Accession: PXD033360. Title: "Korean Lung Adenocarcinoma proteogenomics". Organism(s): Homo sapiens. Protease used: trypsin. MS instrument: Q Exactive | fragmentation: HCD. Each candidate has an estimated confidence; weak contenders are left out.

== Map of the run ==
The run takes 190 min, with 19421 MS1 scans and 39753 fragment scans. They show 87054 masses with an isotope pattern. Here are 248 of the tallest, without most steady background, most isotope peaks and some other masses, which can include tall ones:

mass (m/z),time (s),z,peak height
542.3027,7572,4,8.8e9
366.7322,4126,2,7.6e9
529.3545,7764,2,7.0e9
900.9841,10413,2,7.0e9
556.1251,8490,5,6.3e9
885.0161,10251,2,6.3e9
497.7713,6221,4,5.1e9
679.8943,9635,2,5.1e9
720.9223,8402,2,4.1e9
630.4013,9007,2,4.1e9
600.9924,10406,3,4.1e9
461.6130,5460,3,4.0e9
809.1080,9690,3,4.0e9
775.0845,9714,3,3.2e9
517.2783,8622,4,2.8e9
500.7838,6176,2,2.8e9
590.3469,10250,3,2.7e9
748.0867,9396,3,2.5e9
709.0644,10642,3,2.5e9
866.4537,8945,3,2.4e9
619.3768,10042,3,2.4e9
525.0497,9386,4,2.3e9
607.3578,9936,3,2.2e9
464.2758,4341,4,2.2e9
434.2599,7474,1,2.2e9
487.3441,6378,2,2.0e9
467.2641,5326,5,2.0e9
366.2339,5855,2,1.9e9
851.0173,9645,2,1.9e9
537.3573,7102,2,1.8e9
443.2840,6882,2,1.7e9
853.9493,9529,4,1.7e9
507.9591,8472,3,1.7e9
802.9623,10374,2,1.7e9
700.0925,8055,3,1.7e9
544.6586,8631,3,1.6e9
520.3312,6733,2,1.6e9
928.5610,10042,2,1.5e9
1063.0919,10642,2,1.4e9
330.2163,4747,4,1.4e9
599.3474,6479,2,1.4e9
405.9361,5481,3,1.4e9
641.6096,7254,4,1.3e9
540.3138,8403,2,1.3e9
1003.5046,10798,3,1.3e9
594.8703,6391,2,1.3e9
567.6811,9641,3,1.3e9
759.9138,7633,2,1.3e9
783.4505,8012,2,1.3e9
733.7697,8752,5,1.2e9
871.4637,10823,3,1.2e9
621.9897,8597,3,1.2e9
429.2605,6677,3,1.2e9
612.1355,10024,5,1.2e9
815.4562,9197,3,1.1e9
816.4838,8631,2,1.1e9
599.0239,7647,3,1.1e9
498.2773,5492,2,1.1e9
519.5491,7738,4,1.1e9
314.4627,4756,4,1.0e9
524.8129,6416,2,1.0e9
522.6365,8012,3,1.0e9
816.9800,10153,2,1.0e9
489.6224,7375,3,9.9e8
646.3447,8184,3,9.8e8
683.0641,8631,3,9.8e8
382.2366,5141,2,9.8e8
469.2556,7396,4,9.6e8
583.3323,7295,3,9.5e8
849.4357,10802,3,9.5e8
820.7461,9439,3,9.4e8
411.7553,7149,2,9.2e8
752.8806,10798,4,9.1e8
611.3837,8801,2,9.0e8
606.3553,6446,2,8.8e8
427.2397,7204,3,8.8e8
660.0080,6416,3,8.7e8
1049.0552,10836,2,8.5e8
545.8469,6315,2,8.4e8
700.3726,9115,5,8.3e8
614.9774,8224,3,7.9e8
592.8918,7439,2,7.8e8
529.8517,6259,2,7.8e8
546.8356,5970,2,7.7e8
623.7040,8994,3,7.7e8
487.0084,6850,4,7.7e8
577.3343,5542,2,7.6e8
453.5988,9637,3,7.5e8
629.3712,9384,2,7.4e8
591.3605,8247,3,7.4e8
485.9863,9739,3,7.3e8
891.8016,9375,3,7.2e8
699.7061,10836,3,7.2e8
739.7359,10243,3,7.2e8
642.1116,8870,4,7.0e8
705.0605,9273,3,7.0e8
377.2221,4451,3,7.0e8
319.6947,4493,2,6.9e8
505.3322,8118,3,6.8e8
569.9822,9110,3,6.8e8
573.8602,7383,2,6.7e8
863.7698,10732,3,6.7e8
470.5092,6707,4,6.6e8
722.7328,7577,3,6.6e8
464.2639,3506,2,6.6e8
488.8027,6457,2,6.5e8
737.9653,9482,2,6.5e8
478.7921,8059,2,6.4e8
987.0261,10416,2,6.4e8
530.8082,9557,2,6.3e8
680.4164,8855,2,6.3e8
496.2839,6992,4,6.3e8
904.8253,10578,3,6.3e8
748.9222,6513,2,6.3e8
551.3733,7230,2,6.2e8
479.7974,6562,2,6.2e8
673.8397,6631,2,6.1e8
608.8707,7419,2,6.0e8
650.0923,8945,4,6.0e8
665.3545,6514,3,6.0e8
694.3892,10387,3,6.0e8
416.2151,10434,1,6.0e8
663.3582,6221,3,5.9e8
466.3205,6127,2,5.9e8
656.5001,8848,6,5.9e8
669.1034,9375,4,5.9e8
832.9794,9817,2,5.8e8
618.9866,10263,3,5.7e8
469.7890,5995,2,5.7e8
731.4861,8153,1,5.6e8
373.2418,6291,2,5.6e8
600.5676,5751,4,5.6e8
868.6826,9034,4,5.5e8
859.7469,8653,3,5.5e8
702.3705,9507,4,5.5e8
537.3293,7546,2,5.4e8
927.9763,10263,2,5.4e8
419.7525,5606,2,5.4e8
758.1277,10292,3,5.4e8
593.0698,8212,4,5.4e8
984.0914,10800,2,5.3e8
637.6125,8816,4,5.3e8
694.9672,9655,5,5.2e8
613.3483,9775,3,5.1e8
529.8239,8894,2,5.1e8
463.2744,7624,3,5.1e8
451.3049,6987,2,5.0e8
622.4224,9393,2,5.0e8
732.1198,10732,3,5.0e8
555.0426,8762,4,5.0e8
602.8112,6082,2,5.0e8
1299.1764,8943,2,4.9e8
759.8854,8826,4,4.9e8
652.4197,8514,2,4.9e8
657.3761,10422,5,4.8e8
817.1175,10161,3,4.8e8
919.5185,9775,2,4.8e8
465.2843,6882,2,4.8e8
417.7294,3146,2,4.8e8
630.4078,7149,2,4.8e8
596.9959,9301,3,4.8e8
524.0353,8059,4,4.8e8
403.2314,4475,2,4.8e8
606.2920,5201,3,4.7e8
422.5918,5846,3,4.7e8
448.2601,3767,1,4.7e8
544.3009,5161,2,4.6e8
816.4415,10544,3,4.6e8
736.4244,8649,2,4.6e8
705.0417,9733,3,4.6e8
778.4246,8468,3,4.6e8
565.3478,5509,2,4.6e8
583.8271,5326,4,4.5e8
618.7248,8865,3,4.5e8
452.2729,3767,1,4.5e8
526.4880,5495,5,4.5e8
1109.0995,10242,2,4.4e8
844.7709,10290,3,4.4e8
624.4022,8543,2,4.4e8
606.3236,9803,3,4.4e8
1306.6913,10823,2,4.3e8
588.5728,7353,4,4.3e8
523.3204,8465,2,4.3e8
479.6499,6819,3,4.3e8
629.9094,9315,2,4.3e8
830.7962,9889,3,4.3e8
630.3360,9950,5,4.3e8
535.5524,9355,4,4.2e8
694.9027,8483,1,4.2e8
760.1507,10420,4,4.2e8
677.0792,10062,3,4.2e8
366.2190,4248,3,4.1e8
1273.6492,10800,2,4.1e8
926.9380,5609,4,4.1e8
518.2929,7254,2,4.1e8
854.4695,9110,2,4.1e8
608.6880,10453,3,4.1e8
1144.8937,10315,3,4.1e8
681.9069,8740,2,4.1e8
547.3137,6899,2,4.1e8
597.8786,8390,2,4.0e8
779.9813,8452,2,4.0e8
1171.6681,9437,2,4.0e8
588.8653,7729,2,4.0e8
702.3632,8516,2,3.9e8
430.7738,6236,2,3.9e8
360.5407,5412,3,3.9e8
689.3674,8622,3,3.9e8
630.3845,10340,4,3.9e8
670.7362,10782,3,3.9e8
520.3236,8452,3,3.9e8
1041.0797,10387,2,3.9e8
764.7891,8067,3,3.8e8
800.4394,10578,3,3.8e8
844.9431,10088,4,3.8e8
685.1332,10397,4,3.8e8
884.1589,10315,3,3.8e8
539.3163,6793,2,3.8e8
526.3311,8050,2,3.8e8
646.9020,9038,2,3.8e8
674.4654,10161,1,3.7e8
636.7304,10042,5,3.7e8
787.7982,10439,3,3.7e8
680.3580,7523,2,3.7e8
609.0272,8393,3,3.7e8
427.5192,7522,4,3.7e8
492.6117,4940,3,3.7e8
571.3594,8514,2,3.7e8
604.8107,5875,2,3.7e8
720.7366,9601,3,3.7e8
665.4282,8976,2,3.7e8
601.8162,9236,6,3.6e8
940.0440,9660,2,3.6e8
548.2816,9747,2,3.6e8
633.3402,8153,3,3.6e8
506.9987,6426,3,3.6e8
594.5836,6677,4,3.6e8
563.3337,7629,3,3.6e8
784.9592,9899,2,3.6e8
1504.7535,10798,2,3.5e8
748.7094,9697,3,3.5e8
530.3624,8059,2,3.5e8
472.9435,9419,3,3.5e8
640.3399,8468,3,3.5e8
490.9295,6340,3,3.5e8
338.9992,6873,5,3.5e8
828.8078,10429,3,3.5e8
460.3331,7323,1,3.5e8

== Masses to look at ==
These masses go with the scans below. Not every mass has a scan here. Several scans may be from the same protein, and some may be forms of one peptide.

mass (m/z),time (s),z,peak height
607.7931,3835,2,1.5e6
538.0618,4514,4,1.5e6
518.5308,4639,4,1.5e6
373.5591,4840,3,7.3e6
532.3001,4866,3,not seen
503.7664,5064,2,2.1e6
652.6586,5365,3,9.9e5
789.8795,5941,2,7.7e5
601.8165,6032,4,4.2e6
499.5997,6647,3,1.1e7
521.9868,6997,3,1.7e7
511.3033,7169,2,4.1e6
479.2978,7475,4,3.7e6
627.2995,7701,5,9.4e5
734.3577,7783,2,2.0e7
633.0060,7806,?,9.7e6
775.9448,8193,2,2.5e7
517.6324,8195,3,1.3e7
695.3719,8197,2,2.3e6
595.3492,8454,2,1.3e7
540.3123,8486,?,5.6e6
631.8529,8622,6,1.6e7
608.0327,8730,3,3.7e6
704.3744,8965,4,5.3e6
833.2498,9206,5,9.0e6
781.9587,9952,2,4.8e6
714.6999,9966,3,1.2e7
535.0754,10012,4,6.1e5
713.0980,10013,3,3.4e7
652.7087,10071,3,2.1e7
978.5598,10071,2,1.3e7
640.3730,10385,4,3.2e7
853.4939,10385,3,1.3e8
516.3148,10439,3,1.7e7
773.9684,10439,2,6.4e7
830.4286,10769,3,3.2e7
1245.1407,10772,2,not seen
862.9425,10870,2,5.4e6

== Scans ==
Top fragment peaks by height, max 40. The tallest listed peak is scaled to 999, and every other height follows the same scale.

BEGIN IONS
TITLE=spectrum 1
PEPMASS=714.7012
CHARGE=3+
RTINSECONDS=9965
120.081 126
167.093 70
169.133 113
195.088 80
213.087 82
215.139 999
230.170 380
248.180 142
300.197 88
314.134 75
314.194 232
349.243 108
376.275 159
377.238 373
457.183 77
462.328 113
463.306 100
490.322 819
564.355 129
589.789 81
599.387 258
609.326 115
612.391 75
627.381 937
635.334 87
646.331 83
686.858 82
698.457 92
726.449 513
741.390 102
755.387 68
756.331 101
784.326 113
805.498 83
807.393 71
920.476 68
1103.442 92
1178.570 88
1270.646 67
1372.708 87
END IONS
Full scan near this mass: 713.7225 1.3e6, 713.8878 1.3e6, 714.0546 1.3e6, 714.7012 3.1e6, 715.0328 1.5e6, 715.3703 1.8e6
Suggested sequence: [+229.1629]-FLHVPDTFEGHFDGVPV (prob. 85%)
Protein: Inter-alpha-trypsin inhibitor heavy chain H2 (ITIH2, P19823)
Interpreted peaks: 215.139 is y2; 627.381 is b3; 490.322 is b2; 726.449 is b4; 230.170 is cleaved tag; 377.238 is b1; 599.387 is a3; 314.194 is b3++; 120.081 is imm F; 462.328 is a2; 349.243 is a1; 698.457 is a4; 1372.708 is b10; 805.498 is b5-H2O; 213.087 is int. PD; 686.858 is b10++; 195.088 is int. GH; 457.183 is int. GHFD; 314.134 is int. PDT; 167.093 is int. GH-CO; 755.387 is b11++

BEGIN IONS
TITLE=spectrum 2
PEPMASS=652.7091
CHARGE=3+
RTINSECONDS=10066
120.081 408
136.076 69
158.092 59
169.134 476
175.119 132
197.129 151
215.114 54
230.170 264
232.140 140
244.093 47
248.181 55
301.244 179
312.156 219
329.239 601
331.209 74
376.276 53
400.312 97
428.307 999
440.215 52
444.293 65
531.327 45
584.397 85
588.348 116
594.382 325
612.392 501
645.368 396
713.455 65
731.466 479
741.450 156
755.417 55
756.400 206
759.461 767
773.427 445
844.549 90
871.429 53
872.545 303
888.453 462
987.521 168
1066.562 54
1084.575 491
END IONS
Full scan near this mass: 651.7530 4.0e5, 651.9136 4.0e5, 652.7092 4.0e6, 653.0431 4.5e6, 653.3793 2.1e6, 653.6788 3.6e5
Suggested sequence: [+229.1629]-VVPSFLPVDQGGSLVGR (prob. 99%)
Protein: Desmoglein-2 (DSG2, Q14126)
Interpreted peaks: 428.307 is b2; 759.461 is b5; 329.239 is b1; 612.392 is b4; 1084.575 is y11; 731.466 is a5; 169.134 is int. VP-CO; 888.453 is y9; 773.427 is y8; 120.081 is imm F; 645.368 is y7; 594.382 is b4-H2O; 872.545 is b6; 230.170 is cleaved tag; 312.156 is int. PVD; 756.400 is y8-NH3; 301.244 is a1; 987.521 is y10; 741.450 is b5-H2O; 197.129 is int. VP; 232.140 is y2; 175.119 is y1; 588.348 is y6; 400.312 is a2; 844.549 is a6; 584.397 is a4; 331.209 is y3; 444.293 is y4; 158.092 is y1-NH3; 755.417 is y8-H2O; 215.114 is y2-NH3; 1066.562 is y11-H2O; 871.429 is y9-NH3; 440.215 is int. PVDQ; 244.093 is int. DQ; 531.327 is y5

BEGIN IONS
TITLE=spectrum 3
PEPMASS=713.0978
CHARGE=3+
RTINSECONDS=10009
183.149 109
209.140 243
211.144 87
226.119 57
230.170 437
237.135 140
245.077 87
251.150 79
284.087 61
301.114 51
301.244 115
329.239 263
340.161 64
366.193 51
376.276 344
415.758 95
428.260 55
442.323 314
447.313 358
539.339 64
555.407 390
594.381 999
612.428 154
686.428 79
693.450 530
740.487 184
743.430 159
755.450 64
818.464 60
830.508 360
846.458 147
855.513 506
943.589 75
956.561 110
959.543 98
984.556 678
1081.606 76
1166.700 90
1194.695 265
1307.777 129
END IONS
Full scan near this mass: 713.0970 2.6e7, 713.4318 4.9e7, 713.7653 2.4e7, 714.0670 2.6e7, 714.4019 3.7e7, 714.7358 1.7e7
Suggested sequence: [+229.1629]-VLLGQDEPLIHVFAK[+229.1629] (prob. 99%)
Protein: Proteasome assembly chaperone 3 (PSMG3, Q9BT73)
Interpreted peaks: 594.381 is y3; 984.556 is b7; 693.450 is y4; 855.513 is b6; 230.170 is cleaved tag; 555.407 is b3; 830.508 is y5; 447.313 is y2; 376.276 is y1; 442.323 is b2; 1194.695 is b9; 329.239 is b1; 209.140 is int. HV-CO; 740.487 is b5; 612.428 is b4; 237.135 is int. HV; 1307.777 is b10; 301.244 is a1; 956.561 is a7; 183.149 is int. PL-CO; 415.758 is y5++; 1166.700 is a9; 211.144 is int. PL; 245.077 is int. DE; 251.150 is int. IH; 1081.606 is b8; 943.589 is y6; 301.114 is int. GQD

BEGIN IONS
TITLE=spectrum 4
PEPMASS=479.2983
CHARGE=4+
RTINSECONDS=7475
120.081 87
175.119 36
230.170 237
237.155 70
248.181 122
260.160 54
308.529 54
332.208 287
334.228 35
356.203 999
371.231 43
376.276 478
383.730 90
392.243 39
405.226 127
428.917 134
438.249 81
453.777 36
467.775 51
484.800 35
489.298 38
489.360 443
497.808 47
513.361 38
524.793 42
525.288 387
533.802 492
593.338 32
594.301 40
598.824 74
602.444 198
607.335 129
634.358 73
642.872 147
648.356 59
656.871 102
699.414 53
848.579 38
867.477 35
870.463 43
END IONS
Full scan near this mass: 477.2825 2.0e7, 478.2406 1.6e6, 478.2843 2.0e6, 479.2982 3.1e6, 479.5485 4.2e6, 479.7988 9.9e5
Suggested sequence: [+229.1629]-SRPGRPADFVLLK[+229.1629] (prob. 99%)
Protein: Misshapen-like kinase 1 (MINK1, Q8N4C8)
Interpreted peaks: 356.203 is b8+++; 533.802 is b8++; 376.276 is y1; 489.360 is y2; 525.288 is b8-NH3++; 230.170 is cleaved tag; 602.444 is y3; 607.335 is b9++; 405.226 is b9+++; 656.871 is b10++; 383.730 is b5-NH3++; 120.081 is imm F; 438.249 is b10+++; 598.824 is b9-NH3++; 237.155 is b2++; 648.356 is b10-NH3++; 467.775 is b7-NH3++; 524.793 is b8-H2O++; 594.301 is int. PGRPAD; 392.243 is b5++; 848.579 is y5

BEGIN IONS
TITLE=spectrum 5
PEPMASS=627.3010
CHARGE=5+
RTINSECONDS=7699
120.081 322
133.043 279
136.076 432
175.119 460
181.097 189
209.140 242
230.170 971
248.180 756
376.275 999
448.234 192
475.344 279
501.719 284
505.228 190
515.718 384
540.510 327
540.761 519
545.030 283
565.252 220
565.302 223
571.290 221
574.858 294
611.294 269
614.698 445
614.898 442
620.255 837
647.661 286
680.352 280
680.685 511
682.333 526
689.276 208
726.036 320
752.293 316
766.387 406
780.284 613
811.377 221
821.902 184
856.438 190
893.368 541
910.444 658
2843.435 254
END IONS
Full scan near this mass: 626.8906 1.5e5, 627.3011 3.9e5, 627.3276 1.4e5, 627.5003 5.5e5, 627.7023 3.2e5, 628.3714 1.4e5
Suggested sequence: [+229.1629]-DC[+57.0215]DC[+57.0215]LHVVEPM[+15.9949]PVRGPDVEAYC[+57.0215]LR (prob. 90%)
Protein: Transmembrane protein 9B (TMEM9B, Q9NQ34)
Interpreted peaks: 230.170 is cleaved tag; 620.255 is b3; 910.444 is y7; 780.284 is b4; 893.368 is b5; 682.333 is y5; 175.119 is y1; 136.076 is imm Y; 766.387 is y13++; 515.718 is b6++; 752.293 is a4; 133.043 is imm C(cam); 611.294 is y4; 811.377 is y6; 565.252 is b7++; 448.234 is y3; 505.228 is b2

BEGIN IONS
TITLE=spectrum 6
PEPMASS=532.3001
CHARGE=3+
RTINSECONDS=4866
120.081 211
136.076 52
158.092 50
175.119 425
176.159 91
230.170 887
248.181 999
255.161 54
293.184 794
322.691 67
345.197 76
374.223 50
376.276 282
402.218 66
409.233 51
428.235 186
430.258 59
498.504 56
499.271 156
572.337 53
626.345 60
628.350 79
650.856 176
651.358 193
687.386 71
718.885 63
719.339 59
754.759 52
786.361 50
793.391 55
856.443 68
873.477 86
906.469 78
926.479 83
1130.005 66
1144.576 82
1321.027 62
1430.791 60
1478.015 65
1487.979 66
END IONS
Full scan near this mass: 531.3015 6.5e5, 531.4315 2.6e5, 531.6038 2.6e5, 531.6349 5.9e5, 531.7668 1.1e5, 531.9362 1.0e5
Suggested sequence: unassigned

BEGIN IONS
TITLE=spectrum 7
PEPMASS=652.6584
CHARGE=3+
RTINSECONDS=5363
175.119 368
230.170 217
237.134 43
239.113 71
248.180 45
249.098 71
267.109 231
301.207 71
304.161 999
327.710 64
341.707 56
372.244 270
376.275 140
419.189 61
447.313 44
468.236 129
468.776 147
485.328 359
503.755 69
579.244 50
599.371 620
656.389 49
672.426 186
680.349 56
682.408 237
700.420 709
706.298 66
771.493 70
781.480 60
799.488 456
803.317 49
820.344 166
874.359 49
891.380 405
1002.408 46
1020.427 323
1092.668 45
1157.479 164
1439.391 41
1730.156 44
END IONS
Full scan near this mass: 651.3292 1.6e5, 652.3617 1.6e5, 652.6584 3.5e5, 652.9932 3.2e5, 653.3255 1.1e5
Suggested sequence: [+229.1629]-AALNTVHEANGTEDER (prob. 99%)
Protein: Isoform 2 of LIM and senescent cell antigen-like-containing domain protein 3 (LIMS3, P0CW19-2) (or a close relative)
Interpreted peaks: 304.161 is y2; 700.420 is b5; 599.371 is b4; 799.488 is b6; 891.380 is y8; 175.119 is y1; 485.328 is b3; 1020.427 is y9; 372.244 is b2; 682.408 is b5-H2O; 267.109 is int. HE; 230.170 is cleaved tag; 672.426 is a5; 820.344 is y7; 1157.479 is y10; 468.776 is b7++; 301.207 is b1; 239.113 is int. HE-CO; 249.098 is int. HE-H2O; 771.493 is a6; 706.298 is y6; 419.189 is y3; 781.480 is b6-H2O; 579.244 is y10++; 803.317 is y7-NH3; 874.359 is y8-NH3; 1002.408 is y9-H2O; 237.134 is int. VH

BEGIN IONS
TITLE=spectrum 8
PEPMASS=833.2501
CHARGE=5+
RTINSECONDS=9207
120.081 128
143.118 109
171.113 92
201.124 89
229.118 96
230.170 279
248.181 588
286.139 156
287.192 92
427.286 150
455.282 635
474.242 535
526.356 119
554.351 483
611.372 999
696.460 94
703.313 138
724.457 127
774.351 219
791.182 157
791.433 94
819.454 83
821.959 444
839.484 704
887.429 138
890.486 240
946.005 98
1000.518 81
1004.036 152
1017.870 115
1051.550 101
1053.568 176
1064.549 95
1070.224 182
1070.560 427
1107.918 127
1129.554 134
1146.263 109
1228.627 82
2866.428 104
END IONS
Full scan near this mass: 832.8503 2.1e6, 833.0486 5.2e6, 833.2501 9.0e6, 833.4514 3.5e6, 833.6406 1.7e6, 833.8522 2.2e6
Suggested sequence: no peptide assigned

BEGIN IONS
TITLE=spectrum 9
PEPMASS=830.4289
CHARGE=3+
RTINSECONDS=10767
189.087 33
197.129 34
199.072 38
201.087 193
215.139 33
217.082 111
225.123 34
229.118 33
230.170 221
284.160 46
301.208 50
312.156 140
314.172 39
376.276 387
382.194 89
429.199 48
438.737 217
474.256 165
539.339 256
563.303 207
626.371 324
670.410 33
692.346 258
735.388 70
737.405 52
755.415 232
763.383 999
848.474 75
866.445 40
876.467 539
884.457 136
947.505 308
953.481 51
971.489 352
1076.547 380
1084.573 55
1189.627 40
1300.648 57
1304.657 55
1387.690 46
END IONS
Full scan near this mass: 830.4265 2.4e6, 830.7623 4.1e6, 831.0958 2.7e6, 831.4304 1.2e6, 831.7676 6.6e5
Suggested sequence: [+229.1629]-AFDEAIAELDTLSEESYK[+229.1629] (prob. 99%)
Protein: 14-3-3 protein zeta/delta (YWHAZ, P63104)
Interpreted peaks: 763.383 is b5; 876.467 is b6; 376.276 is y1; 1076.547 is b8; 971.489 is y6; 626.371 is y3; 947.505 is b7; 692.346 is b4; 539.339 is y2; 755.415 is y4; 230.170 is cleaved tag; 563.303 is b3; 201.087 is int. EA; 884.457 is y5; 217.082 is int. DT; 848.474 is a6; 735.388 is a5; 1300.648 is y9; 1084.573 is y7; 1304.657 is b10; 737.405 is y4-H2O; 953.481 is y6-H2O; 301.208 is b1; 429.199 is int. DEAI; 1387.690 is b11-H2O; 866.445 is y5-H2O; 1189.627 is b9; 314.172 is int. EAI; 199.072 is int. DT-H2O; 197.129 is int. TL-H2O; 215.139 is int. TL; 189.087 is int. DT-CO; 229.118 is int. LD

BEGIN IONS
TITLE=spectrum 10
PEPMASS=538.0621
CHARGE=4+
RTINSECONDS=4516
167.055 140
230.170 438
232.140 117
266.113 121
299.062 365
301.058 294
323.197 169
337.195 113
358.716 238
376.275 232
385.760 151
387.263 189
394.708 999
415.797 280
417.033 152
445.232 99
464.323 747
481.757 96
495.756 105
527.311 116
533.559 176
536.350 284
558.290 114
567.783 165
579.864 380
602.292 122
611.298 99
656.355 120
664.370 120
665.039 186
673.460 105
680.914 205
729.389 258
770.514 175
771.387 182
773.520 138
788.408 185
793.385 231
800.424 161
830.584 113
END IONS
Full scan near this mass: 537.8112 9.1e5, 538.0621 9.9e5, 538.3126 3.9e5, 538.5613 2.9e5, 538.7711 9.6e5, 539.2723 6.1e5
Suggested sequence: [+229.1629]-RASEDTTSGSPPK[+229.1629]K[+229.1629] isolated at M+1 (prob. 99%)
Protein: Apoptosis inhibitor 5 (API5, Q9BZZ5)
Interpreted peaks: 394.708 is b5++; 464.323 is y4++; 230.170 is cleaved tag; 579.864 is y7++; 536.350 is y6++; 415.797 is y3++; 376.275 is y1; 680.914 is y9++; 788.408 is b5; 771.387 is b5-NH3; 533.559 is parent-NH3++++; 567.783 is b9++; 602.292 is b10-H2O++; 656.355 is b4-NH3; 527.311 is b3-NH3; 337.195 is b4++; 830.584 is y3; 495.756 is b7++; 445.232 is b6++; 611.298 is b10++

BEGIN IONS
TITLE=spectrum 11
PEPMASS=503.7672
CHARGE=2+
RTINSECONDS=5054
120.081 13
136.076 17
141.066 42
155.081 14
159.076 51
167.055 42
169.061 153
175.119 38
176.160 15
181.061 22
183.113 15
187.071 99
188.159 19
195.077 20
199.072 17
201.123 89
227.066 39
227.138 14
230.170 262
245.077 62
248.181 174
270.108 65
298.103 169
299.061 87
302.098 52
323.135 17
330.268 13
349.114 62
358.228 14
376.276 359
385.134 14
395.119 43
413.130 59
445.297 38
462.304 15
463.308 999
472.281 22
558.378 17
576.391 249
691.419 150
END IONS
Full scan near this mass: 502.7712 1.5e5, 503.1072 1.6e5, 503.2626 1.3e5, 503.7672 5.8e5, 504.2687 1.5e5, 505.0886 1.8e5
Suggested sequence: EGEDLSK[+229.1629] (prob. 99%)
Protein: Desmoglein-2 (DSG2, Q14126) (or a close relative)
Interpreted peaks: 463.308 is y2; 376.276 is y1; 230.170 is cleaved tag; 576.391 is y3; 298.103 is b3-H2O; 169.061 is b2-H2O; 691.419 is y4; 187.071 is b2; 201.123 is int. LS; 245.077 is int. ED; 413.130 is b4-H2O; 302.098 is int. GED; 159.076 is a2; 227.066 is int. ED-H2O; 445.297 is y2-H2O; 558.378 is y3-H2O; 183.113 is int. LS-H2O

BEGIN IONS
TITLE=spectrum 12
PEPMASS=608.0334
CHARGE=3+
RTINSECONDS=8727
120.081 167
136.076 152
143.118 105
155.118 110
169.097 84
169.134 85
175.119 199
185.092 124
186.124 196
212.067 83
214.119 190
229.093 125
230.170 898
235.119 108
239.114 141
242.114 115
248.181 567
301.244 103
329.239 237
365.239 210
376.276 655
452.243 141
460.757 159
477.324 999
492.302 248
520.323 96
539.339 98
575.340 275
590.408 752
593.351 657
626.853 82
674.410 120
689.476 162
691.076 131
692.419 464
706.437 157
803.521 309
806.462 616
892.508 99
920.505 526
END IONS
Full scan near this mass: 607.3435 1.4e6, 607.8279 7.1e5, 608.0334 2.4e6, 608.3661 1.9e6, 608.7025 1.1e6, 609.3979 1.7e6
Suggested sequence: [+229.1629]-VYTVNNVNVITK[+229.1629] (prob. 99%)
Protein: Ankyrin repeat domain-containing protein 13A (ANKRD13A, Q8IZ07)
Interpreted peaks: 477.324 is y2; 230.170 is cleaved tag; 590.408 is y3; 593.351 is b3; 376.276 is y1; 806.462 is b5; 920.505 is b6; 692.419 is b4; 803.521 is y5; 575.340 is b3-H2O; 492.302 is b2; 329.239 is b1; 186.124 is int. VN-CO; 214.119 is int. VN; 689.476 is y4; 136.076 is imm Y; 229.093 is int. NN; 674.410 is b4-H2O; 301.244 is a1; 892.508 is a6

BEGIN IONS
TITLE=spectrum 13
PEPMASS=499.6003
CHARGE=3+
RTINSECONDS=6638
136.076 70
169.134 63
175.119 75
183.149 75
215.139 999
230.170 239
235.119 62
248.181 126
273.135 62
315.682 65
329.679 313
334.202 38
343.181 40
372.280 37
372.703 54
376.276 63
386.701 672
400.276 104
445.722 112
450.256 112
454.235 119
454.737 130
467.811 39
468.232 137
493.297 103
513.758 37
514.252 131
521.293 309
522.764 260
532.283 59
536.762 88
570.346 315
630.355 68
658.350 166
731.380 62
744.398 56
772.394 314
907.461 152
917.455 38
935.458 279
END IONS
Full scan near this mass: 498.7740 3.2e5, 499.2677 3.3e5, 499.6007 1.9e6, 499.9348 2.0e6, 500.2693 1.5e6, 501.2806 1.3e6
Suggested sequence: [+229.1629]-YGAHNYHPLPV (prob. 99%)
Protein: Ornithine aminotransferase, mitochondrial (OAT, P04181)
Interpreted peaks: 215.139 is y2; 386.701 is b5++; 772.394 is b5; 329.679 is b4++; 521.293 is b3; 935.458 is b6; 230.170 is cleaved tag; 658.350 is b4; 907.461 is a6; 468.232 is b6++; 450.256 is b2; 493.297 is a3; 536.762 is b7++; 136.076 is imm Y; 630.355 is a4; 235.119 is int. HP; 744.398 is a5; 917.455 is b6-H2O

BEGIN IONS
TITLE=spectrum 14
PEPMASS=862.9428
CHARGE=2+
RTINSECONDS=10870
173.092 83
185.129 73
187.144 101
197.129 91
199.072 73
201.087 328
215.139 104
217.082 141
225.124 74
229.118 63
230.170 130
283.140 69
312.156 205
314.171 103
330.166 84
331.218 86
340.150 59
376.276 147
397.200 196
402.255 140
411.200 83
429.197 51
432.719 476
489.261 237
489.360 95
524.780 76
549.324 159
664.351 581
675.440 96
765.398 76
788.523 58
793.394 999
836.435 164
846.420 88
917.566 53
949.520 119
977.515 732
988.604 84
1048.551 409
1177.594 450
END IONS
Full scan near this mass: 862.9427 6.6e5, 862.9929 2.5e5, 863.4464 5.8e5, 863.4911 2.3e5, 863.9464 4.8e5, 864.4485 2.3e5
Suggested sequence: [+229.1629]-TAFDEAIAELDTLS (prob. 99%)
Protein: 14-3-3 protein zeta/delta (YWHAZ, P63104)
Interpreted peaks: 793.394 is b5; 977.515 is b7; 664.351 is b4; 1177.594 is b9; 1048.551 is b8; 201.087 is int. EA; 312.156 is int. LDT-H2O; 549.324 is b3; 217.082 is int. DT; 402.255 is b2; 230.170 is cleaved tag; 949.520 is a7; 215.139 is int. TL; 314.171 is int. EAI; 187.144 is int. TL-CO; 197.129 is int. TL-H2O; 846.420 is b6-H2O; 331.218 is b1; 330.166 is int. LDT; 173.092 is int. EA-CO; 765.398 is a5; 199.072 is int. DT-H2O; 185.129 is int. AI; 229.118 is int. LD; 429.197 is int. DEAI

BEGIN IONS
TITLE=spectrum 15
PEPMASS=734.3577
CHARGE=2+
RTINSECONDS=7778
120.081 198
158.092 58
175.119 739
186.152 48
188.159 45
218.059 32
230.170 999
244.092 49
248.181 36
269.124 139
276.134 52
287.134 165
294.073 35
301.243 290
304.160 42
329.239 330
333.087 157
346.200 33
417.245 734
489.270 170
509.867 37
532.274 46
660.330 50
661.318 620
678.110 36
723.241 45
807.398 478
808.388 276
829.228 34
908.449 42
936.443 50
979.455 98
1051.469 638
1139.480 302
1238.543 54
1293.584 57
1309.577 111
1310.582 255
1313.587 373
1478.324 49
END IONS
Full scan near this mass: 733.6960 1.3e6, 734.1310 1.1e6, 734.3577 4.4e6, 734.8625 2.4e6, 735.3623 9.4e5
Suggested sequence: [+229.1629]-VC[+57.0215]GDFQDIER (prob. 99%)
Protein: E3 ubiquitin-protein ligase DTX3L (DTX3L, Q8TDB6)
Interpreted peaks: 230.170 is cleaved tag; 175.119 is y1; 417.245 is y3; 1051.469 is b7; 661.318 is b4; 807.398 is y6; 329.239 is b1; 1139.480 is y9; 301.243 is a1; 808.388 is b5; 120.081 is imm F; 489.270 is b2; 287.134 is y2-NH3; 333.087 is int. C[+57.0215]GD; 979.455 is y8; 158.092 is y1-NH3; 276.134 is int. FQ; 936.443 is b6; 660.330 is y5; 244.092 is int. QD; 532.274 is y4; 908.449 is a6; 304.160 is y2; 218.059 is int. C[+57.0215]G

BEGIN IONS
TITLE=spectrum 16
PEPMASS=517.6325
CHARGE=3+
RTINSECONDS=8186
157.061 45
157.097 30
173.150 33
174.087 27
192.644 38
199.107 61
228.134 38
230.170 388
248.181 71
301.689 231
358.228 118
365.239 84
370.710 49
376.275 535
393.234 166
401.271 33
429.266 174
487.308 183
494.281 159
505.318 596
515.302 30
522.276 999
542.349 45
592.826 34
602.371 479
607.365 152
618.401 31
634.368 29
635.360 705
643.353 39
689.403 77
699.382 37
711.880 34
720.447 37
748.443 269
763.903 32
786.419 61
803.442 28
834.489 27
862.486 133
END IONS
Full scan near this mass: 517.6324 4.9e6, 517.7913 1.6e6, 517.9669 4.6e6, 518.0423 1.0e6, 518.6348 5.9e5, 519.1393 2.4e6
Suggested sequence: [+229.1629]-YEILNSPEK[+229.1629] (prob. 99%)
Protein: 14-3-3 protein zeta/delta (YWHAZ, P63104) (or a close relative)
Interpreted peaks: 522.276 is b2; 635.360 is b3; 505.318 is y2; 376.275 is y1; 602.371 is y3; 230.170 is cleaved tag; 748.443 is b4; 301.689 is y3++; 487.308 is y2-H2O; 393.234 is b1; 494.281 is a2; 607.365 is a3; 862.486 is b5; 365.239 is a1; 689.403 is y4; 786.419 is y5-NH3; 228.134 is int. LN; 720.447 is a4; 803.442 is y5; 834.489 is a5

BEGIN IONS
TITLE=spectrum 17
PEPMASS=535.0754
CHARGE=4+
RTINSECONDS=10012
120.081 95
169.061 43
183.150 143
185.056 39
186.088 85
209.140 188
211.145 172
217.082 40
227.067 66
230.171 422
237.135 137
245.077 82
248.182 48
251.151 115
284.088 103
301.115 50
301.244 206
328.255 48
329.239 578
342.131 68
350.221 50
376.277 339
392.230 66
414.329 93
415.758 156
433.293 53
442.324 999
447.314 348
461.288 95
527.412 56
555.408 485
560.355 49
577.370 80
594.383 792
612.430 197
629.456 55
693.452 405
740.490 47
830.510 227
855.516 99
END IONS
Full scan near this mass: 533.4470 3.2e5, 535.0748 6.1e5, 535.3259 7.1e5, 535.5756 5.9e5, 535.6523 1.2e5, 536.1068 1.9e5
Same neutral mass as scan 3, at another charge and at about the same time. Shared peaks include that scan's b5, b6, y1, y2, y3, y4, y5 and y5++.
Suggested sequence: [+229.1629]-VLLGQDEPLIHVFAK[+229.1629] (prob. 99%)
Protein: Proteasome assembly chaperone 3 (PSMG3, Q9BT73)
Interpreted peaks: 442.324 is b2; 594.383 is y3; 329.239 is b1; 555.408 is b3; 230.171 is cleaved tag; 693.452 is y4; 447.314 is y2; 376.277 is y1; 830.510 is y5; 301.244 is a1; 612.430 is b4; 209.140 is int. HV-CO; 211.145 is int. PL; 415.758 is y5++; 183.150 is int. PL-CO; 237.135 is int. HV; 251.151 is int. IH; 855.516 is b6; 461.288 is int. PLIH; 120.081 is imm F; 414.329 is a2; 186.088 is int. GQ; 245.077 is int. DE; 577.370 is y8++; 342.131 is int. DEP; 227.067 is int. DE-H2O; 527.412 is a3; 350.221 is int. IHV; 301.115 is int. GQD; 560.355 is int. PLIHV; 740.490 is b5; 217.082 is int. DE-CO

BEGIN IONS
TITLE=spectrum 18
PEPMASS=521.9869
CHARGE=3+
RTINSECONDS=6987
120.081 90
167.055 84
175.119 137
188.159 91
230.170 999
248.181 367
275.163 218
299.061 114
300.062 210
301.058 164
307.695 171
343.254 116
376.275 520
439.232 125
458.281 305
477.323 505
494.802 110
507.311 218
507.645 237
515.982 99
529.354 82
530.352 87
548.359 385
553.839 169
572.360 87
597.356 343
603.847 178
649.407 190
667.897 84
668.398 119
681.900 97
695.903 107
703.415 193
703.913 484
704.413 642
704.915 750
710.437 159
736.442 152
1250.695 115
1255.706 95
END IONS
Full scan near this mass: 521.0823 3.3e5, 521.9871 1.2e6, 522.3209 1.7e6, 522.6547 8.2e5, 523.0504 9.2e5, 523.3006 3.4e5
Suggested sequence: [+229.1629]-LDRLTSTATK[+229.1629] (prob. 99%)
Protein: Prolyl 4-hydroxylase subunit alpha-1 (P4HA1, P13674)
Interpreted peaks: 230.170 is cleaved tag; 376.275 is y1; 477.323 is y2; 548.359 is y3; 597.356 is b3-NH3; 458.281 is b2; 649.407 is y4; 307.695 is b3++; 553.839 is y8++; 710.437 is b4-NH3; 736.442 is y5; 343.254 is b1; 515.982 is parent-H2O+++; 530.352 is y3-H2O

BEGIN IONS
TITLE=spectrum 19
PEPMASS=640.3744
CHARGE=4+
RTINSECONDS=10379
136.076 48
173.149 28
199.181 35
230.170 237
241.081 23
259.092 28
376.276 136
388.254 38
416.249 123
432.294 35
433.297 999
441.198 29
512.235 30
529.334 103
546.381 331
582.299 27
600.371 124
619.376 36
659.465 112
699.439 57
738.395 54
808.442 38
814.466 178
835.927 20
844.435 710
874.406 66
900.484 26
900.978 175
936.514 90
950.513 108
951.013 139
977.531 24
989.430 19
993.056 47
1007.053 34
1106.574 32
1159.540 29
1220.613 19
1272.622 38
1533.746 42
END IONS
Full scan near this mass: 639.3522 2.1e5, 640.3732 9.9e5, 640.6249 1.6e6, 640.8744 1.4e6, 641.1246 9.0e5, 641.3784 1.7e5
Suggested sequence: [+229.1629]-WLAVDYENVRPDIVLLGK[+229.1629] (prob. 99%)
Protein: Ornithine aminotransferase, mitochondrial (OAT, P04181)
Interpreted peaks: 433.297 is y2; 844.435 is b12++; 546.381 is y3; 230.170 is cleaved tag; 814.466 is b5; 900.978 is b13++; 951.013 is b14++ isotope; 376.276 is y1; 600.371 is b3; 416.249 is b1; 659.465 is y4; 950.513 is b14++; 529.334 is b2; 699.439 is b4; 738.395 is b10++; 136.076 is imm Y; 388.254 is a1; 1007.053 is b15++; 1106.574 is b7; 977.531 is b6; 835.927 is b12-NH3++; 1220.613 is b8

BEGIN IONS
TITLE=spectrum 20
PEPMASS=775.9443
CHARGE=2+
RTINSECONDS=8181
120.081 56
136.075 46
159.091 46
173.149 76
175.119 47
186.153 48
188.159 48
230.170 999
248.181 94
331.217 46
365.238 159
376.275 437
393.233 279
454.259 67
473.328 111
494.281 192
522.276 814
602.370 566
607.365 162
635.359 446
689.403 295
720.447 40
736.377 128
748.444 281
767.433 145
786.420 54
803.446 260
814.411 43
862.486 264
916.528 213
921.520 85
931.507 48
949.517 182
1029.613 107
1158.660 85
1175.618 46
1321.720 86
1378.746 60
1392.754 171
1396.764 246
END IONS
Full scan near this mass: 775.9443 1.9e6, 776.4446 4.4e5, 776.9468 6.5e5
Same neutral mass as scan 16, in a different charge state and at about the same time. Recurring here: scan 16's b2, b3, b4, b5, y1, y3, y4 and y5.
Suggested sequence: [+229.1629]-YEILNSPEK[+229.1629] (prob. 99%)
Protein: 14-3-3 protein zeta/delta (YWHAZ, P63104) (or a close relative)
Interpreted peaks: 230.170 is cleaved tag; 522.276 is b2; 602.370 is y3; 635.359 is b3; 376.275 is y1; 689.403 is y4; 748.444 is b4; 393.233 is b1; 862.486 is b5; 803.446 is y5; 916.528 is y6; 494.281 is a2; 949.517 is b6; 607.365 is a3; 365.238 is a1; 767.433 is parent-NH3++; 1029.613 is y7; 1158.660 is y8; 921.520 is a6; 786.420 is y5-NH3; 931.507 is b6-H2O; 1175.618 is b8; 136.075 is imm Y; 720.447 is a4

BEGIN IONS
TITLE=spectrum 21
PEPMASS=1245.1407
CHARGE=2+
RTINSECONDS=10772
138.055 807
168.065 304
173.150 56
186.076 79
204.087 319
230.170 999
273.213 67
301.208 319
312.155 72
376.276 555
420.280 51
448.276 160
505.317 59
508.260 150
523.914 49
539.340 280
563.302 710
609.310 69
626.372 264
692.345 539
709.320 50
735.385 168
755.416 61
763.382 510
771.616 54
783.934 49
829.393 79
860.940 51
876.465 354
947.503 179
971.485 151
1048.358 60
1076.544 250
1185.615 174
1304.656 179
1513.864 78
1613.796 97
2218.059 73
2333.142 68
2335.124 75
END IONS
Same neutral mass as scan 9, in a different charge state and at about the same time. The peaks in common include scan 9's b7, b8, b10, y1, y2, y3, y4 and y6.
Suggested sequence: [+229.1629]-AFDEAIAELDTLSEESYK[+229.1629] (prob. 99%)
Protein: 14-3-3 protein zeta/delta (YWHAZ, P63104)
Interpreted peaks: 230.170 is cleaved tag; 563.302 is b3; 376.276 is y1; 692.345 is b4; 763.382 is b5; 876.465 is b6; 301.208 is b1; 539.340 is y2; 626.372 is y3; 1076.544 is b8; 947.503 is b7; 1304.656 is b10; 1185.615 is y8; 735.385 is a5; 448.276 is b2; 971.485 is y6; 1613.796 is y12; 273.213 is a1; 755.416 is y4; 420.280 is a2

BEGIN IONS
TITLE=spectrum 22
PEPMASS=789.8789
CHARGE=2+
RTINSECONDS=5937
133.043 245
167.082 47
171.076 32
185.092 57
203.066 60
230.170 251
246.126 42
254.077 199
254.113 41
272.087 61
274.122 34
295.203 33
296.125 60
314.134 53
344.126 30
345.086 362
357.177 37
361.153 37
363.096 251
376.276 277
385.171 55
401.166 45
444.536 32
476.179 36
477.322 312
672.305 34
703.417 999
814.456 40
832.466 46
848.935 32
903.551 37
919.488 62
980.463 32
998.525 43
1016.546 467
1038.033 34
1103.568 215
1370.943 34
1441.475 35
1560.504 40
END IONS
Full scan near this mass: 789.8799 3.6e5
Suggested sequence: DSC[+57.0215]ISPSEPETK[+229.1629] (prob. 99%)
Protein: E3 ubiquitin-protein ligase DTX3L (DTX3L, Q8TDB6)
Interpreted peaks: 703.417 is y4; 1016.546 is y7; 345.086 is b3-H2O; 477.322 is y2; 376.276 is y1; 230.170 is cleaved tag; 363.096 is b3; 133.043 is imm C(cam); 1103.568 is y8; 919.488 is y6; 296.125 is int. PSE-H2O; 203.066 is b2; 185.092 is int. SP; 314.134 is int. PSE; 167.082 is int. SP-H2O; 832.466 is y5; 401.166 is int. SPSE; 998.525 is y7-H2O; 246.126 is int. C[+57.0215]I-CO; 814.456 is y5-H2O; 361.153 is int. SC[+57.0215]I; 476.179 is b4; 274.122 is int. C[+57.0215]I

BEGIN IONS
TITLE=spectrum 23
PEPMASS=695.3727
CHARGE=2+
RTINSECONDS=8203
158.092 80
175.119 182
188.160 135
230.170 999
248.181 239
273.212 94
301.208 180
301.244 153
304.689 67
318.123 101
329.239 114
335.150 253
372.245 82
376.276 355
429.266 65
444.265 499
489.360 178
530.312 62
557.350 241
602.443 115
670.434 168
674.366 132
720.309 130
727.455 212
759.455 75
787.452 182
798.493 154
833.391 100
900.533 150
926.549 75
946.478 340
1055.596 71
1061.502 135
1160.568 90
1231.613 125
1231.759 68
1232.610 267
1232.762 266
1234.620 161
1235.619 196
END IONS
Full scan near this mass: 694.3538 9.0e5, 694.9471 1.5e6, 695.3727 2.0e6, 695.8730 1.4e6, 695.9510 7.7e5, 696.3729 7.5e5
Suggested sequence: [+229.1629]-VDLLGAQEC[+57.0215]R (prob. 99%)
Protein: Disintegrin and metalloproteinase domain-containing protein 15 (ADAM15, Q13444)
Interpreted peaks: 230.170 is cleaved tag; 444.265 is b2; 946.478 is y8; 335.150 is y2; 557.350 is b3; 727.455 is b5; 175.119 is y1; 670.434 is b4; 798.493 is b6; 301.244 is a1; 1061.502 is y9; 720.309 is y6; 329.239 is b1; 318.123 is y2-NH3; 833.391 is y7; 158.092 is y1-NH3; 926.549 is b7; 1055.596 is b8
Probable second peptide in the scan: [+229.1629]-AAGTSGLILK[+229.1629] [z=2] - 372.245 is b2; 376.276 is y1; 429.266 is b3; 489.360 is y2; 530.312 is b4; 602.443 is y3; 674.366 is b6; 787.452 is b7; 900.533 is b8

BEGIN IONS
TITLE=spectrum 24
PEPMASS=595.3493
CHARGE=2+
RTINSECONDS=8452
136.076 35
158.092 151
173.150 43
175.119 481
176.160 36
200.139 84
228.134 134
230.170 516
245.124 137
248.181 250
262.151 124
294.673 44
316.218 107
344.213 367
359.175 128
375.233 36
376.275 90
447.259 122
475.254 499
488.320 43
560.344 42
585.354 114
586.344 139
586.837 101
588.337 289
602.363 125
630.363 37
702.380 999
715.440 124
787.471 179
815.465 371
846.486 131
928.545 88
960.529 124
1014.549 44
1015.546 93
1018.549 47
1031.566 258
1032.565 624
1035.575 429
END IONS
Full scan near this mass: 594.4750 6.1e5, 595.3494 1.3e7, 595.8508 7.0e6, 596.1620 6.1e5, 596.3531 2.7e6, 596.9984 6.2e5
Suggested sequence: [+229.1629]-NMINIISR (prob. 99%)
Protein: Arginine--tRNA ligase, cytoplasmic (RARS1, P54136)
Interpreted peaks: 702.380 is b4; 230.170 is cleaved tag; 475.254 is b2; 175.119 is y1; 815.465 is b5; 344.213 is b1; 588.337 is b3; 787.471 is a5; 158.092 is y1-NH3; 586.344 is parent-H2O++; 245.124 is y2-NH3; 228.134 is int. IN; 846.486 is y7; 359.175 is int. MIN; 602.363 is y5; 262.151 is y2; 715.440 is y6; 447.259 is a2; 316.218 is a1; 586.837 is parent-NH3++; 928.545 is b6; 200.139 is int. IN-CO; 488.320 is y4; 560.344 is a3; 375.233 is y3

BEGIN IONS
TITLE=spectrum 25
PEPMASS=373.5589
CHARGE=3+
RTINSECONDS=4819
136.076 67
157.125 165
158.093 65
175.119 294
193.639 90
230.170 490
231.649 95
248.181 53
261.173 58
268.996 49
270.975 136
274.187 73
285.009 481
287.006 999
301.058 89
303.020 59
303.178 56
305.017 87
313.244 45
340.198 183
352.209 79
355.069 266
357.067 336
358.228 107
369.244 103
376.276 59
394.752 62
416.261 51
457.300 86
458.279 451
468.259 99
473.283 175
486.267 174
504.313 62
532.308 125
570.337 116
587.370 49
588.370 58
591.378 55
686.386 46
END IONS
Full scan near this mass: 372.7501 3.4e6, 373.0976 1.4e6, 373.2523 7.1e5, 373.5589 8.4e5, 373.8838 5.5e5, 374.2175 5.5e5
Suggested sequence: [+229.1629]-RYPGIQR (prob. 99%)
Protein: E3 ubiquitin-protein ligase DTX3L (DTX3L, Q8TDB6)
Interpreted peaks: 230.170 is cleaved tag; 175.119 is y1; 473.283 is y4; 532.308 is b2-NH3; 570.337 is y5; 193.639 is b1++; 352.209 is b4++; 136.076 is imm Y; 158.093 is y1-NH3; 303.178 is y2; 416.261 is y3; 686.386 is b4-NH3

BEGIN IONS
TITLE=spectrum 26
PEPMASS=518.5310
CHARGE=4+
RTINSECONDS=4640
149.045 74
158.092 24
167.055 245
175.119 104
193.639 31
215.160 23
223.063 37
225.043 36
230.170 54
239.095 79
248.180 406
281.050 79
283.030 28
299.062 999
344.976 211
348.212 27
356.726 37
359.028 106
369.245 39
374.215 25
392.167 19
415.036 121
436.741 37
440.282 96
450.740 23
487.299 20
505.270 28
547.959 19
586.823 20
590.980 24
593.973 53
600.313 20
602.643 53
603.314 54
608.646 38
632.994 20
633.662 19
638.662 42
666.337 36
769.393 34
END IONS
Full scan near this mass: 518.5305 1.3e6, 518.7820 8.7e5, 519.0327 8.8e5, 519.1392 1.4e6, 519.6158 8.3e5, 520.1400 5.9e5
Suggested sequence: unknown

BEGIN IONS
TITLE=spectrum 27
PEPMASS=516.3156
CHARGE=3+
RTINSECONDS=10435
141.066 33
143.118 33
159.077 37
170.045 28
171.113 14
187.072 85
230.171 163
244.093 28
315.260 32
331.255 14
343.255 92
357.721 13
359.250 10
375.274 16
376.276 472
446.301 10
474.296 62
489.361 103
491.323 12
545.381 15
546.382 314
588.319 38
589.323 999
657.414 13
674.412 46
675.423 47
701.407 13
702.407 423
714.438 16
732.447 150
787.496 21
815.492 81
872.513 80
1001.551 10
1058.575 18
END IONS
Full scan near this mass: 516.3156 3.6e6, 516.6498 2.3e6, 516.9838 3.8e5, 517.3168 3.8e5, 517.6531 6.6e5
Suggested sequence: [+229.1629]-LMDLLGEGLK[+229.1629] (prob. 99%)
Protein: Arginine--tRNA ligase, cytoplasmic (RARS1, P54136)
Interpreted peaks: 589.323 is b3; 376.276 is y1; 702.407 is b4; 546.382 is y3; 230.171 is cleaved tag; 732.447 is y5; 489.361 is y2; 343.255 is b1; 187.072 is int. GE; 815.492 is b5; 872.513 is b6; 474.296 is b2; 675.423 is y4; 674.412 is a4; 159.077 is int. GE-CO; 143.118 is int. LG-CO; 315.260 is a1; 244.093 is int. GEG; 787.496 is a5; 1058.575 is b8; 714.438 is y5-H2O; 171.113 is int. LG; 657.414 is y4-H2O; 357.721 is y5-H2O++; 1001.551 is b7; 446.301 is a2; 359.250 is y1-NH3

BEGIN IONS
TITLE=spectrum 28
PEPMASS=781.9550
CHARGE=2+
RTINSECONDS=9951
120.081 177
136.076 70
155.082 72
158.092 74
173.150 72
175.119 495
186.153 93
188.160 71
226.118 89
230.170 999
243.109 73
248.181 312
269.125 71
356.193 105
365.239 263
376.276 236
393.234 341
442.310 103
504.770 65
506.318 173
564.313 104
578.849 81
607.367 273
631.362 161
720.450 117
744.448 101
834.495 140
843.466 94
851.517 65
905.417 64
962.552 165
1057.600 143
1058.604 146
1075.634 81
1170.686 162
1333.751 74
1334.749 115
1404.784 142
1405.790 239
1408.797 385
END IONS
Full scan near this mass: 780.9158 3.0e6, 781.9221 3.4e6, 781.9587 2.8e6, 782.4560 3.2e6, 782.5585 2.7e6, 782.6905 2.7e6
Suggested sequence: [+229.1629]-YLTINQLLAER (prob. 99%)
Protein: Inter-alpha-trypsin inhibitor heavy chain H2 (ITIH2, P19823)
Interpreted peaks: 230.170 is cleaved tag; 175.119 is y1; 393.234 is b1; 607.367 is b3; 365.239 is a1; 506.318 is b2; 962.552 is b6; 1170.686 is y10; 1058.604 is b7-NH3; 1057.600 is y9; 834.495 is b5; 720.450 is b4; 356.193 is int. INQ; 843.466 is y7; 1075.634 is b7; 158.092 is y1-NH3; 243.109 is int. NQ; 136.076 is imm Y

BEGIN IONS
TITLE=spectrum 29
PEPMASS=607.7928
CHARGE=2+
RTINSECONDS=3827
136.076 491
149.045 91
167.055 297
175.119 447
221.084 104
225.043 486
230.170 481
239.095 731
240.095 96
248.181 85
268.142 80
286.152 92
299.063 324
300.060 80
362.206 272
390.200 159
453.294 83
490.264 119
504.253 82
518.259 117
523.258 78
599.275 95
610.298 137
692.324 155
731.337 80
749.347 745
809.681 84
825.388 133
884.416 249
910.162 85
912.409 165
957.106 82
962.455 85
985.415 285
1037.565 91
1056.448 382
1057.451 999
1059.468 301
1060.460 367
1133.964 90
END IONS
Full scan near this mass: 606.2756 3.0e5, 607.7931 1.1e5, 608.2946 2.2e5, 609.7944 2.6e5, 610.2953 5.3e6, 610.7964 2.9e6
Suggested sequence: [+229.1629]-C[+57.0215]QSSGYQR (prob. 95%)
Protein: Lysosome-associated membrane glycoprotein 3 (LAMP3, Q9UQV4)
Interpreted peaks: 749.347 is b5; 136.076 is imm Y; 230.170 is cleaved tag; 175.119 is y1; 362.206 is a1; 884.416 is a6; 912.409 is b6; 390.200 is b1; 692.324 is b4; 610.298 is y5; 825.388 is y7; 490.264 is a2; 518.259 is b2; 599.275 is parent-NH3++; 286.152 is y2-NH3; 731.337 is b5-H2O; 523.258 is y4

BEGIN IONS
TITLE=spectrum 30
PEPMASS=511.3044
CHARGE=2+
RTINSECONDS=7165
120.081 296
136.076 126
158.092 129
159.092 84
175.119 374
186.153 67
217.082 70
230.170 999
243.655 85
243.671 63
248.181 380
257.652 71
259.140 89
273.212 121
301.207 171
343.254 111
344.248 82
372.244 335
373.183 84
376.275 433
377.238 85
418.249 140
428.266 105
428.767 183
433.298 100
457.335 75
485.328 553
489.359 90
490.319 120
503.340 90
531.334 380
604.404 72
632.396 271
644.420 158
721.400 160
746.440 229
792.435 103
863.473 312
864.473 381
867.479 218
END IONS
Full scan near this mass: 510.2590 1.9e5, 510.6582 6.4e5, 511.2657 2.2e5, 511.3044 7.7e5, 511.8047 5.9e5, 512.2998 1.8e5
Suggested sequence: [+229.1629]-AALFNTR (prob. 99%)
Protein: Exosome complex component RRP42 (EXOSC7, Q15024)
Interpreted peaks: 230.170 is cleaved tag; 485.328 is b3; 175.119 is y1; 372.244 is b2; 120.081 is imm F; 632.396 is b4; 746.440 is b5; 301.207 is b1; 721.400 is y6; 158.092 is y1-NH3; 273.212 is a1; 259.140 is y2-NH3; 373.183 is y3-NH3; 344.248 is a2; 457.335 is a3; 604.404 is a4

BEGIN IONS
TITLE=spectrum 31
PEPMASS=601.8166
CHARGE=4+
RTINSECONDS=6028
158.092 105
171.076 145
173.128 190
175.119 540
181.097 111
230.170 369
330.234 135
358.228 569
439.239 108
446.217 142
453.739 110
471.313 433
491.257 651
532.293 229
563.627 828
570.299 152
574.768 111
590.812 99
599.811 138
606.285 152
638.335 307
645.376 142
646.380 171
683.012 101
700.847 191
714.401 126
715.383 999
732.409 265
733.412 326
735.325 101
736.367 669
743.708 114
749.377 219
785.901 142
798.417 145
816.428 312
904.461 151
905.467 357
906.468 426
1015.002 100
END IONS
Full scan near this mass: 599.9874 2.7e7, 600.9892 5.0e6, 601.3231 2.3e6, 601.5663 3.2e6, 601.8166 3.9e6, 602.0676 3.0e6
Suggested sequence: [+229.1629]-QLEDTVALRQEREDSTQR isolated at M+1 (prob. 99%)
Protein: Serine/threonine-protein kinase MRCK beta (CDC42BPB, Q9Y5S2)
Interpreted peaks: 715.383 is b4; 563.627 is y14+++; 736.367 is y12-NH3++; 491.257 is y4; 358.228 is b1; 175.119 is y1; 471.313 is b2; 230.170 is cleaved tag; 816.428 is b5; 638.335 is b14+++; 700.847 is y11-NH3++; 606.285 is y5; 798.417 is b5-H2O; 446.217 is y7++; 785.901 is y13-NH3++; 330.234 is a1; 743.708 is b17+++; 574.768 is y9++; 158.092 is y1-NH3; 735.325 is y6; 1015.002 is y17-NH3++

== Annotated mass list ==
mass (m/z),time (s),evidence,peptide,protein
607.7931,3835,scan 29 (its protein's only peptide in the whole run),[+229.1629]-C[+57.0215]QSSGYQR,LAMP3 (rests on one peptide)
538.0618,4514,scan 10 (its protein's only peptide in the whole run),[+229.1629]-RASEDTTSGSPPK[+229.1629]K[+229.1629] isolated at M+1,API5 (rests on one peptide)
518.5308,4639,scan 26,not assigned,-
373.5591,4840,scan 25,[+229.1629]-RYPGIQR,DTX3L
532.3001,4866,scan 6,not assigned,-
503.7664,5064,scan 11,EGEDLSK[+229.1629],DSG2 (or a close relative)
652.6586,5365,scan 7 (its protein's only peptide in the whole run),[+229.1629]-AALNTVHEANGTEDER,LIMS3 (or a close relative) (rests on one peptide)
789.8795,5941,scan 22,DSC[+57.0215]ISPSEPETK[+229.1629],DTX3L
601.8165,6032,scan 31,[+229.1629]-QLEDTVALRQEREDSTQR isolated at M+1,CDC42BPB
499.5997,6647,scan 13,[+229.1629]-YGAHNYHPLPV,OAT
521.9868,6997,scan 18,[+229.1629]-LDRLTSTATK[+229.1629],P4HA1
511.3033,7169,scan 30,[+229.1629]-AALFNTR,EXOSC7
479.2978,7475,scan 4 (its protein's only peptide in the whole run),[+229.1629]-SRPGRPADFVLLK[+229.1629],MINK1 (rests on one peptide)
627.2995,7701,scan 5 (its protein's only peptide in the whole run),[+229.1629]-DC[+57.0215]DC[+57.0215]LHVVEPM[+15.9949]PVRGPDVEAYC[+57.0215]LR,TMEM9B (rests on one peptide)
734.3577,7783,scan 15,[+229.1629]-VC[+57.0215]GDFQDIER,DTX3L
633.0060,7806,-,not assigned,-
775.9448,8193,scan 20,[+229.1629]-YEILNSPEK[+229.1629],YWHAZ (or a close relative)
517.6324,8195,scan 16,[+229.1629]-YEILNSPEK[+229.1629],YWHAZ (or a close relative)
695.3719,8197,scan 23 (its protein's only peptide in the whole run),[+229.1629]-VDLLGAQEC[+57.0215]R,ADAM15 (rests on one peptide)
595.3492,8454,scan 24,[+229.1629]-NMINIISR,RARS1
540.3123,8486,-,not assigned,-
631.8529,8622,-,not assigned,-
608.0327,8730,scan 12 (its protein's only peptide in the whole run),[+229.1629]-VYTVNNVNVITK[+229.1629],ANKRD13A (rests on one peptide)
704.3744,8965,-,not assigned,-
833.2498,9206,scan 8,not assigned,-
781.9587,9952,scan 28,[+229.1629]-YLTINQLLAER,ITIH2
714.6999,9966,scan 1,[+229.1629]-FLHVPDTFEGHFDGVPV,ITIH2
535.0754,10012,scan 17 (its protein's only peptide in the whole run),[+229.1629]-VLLGQDEPLIHVFAK[+229.1629],PSMG3 (rests on one peptide)
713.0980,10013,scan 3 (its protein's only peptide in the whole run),[+229.1629]-VLLGQDEPLIHVFAK[+229.1629],PSMG3 (rests on one peptide)
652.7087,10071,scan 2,[+229.1629]-VVPSFLPVDQGGSLVGR,DSG2
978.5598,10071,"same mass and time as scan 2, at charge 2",[+229.1629]-VVPSFLPVDQGGSLVGR,DSG2
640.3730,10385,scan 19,[+229.1629]-WLAVDYENVRPDIVLLGK[+229.1629],OAT
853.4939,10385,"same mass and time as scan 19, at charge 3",[+229.1629]-WLAVDYENVRPDIVLLGK[+229.1629],OAT
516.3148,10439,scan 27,[+229.1629]-LMDLLGEGLK[+229.1629],RARS1
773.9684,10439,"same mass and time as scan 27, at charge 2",[+229.1629]-LMDLLGEGLK[+229.1629],RARS1
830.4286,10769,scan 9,[+229.1629]-AFDEAIAELDTLSEESYK[+229.1629],YWHAZ
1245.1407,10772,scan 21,[+229.1629]-AFDEAIAELDTLSEESYK[+229.1629],YWHAZ
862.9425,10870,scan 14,[+229.1629]-TAFDEAIAELDTLS,YWHAZ

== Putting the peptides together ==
- Scans 1 and 28: 2 peptides of Inter-alpha-trypsin inhibitor heavy chain H2 (ITIH2, P19823). These scans cover residues 223-239 and 586-596 of its 946 residues.
- Scans 2 and 11: 2 peptides of Desmoglein-2 (DSG2, Q14126). These scans cover residues 60-66 and 668-684 of its 1118 residues. 1 of the peptides could also come from a close relative.
- Scans 9, 14, 16, 20 and 21: 3 peptides of 14-3-3 protein zeta/delta (YWHAZ, P63104). These scans cover residues 179-187 and 194-212 of its 245 residues. 1 of the peptides could also come from a close relative.
- Scans 13 and 19: 2 peptides of Ornithine aminotransferase, mitochondrial (OAT, P04181). These scans cover residues 50-60 and 275-292 of its 439 residues.
- Scans 15, 22 and 25: 3 peptides of E3 ubiquitin-protein ligase DTX3L (DTX3L, Q8TDB6). These scans cover residues 174-183, 217-228 and 654-660 of its 740 residues.
- Scans 24 and 27: 2 peptides of Arginine--tRNA ligase, cytoplasmic (RARS1, P54136). These scans cover residues 72-79 and 462-471 of its 660 residues.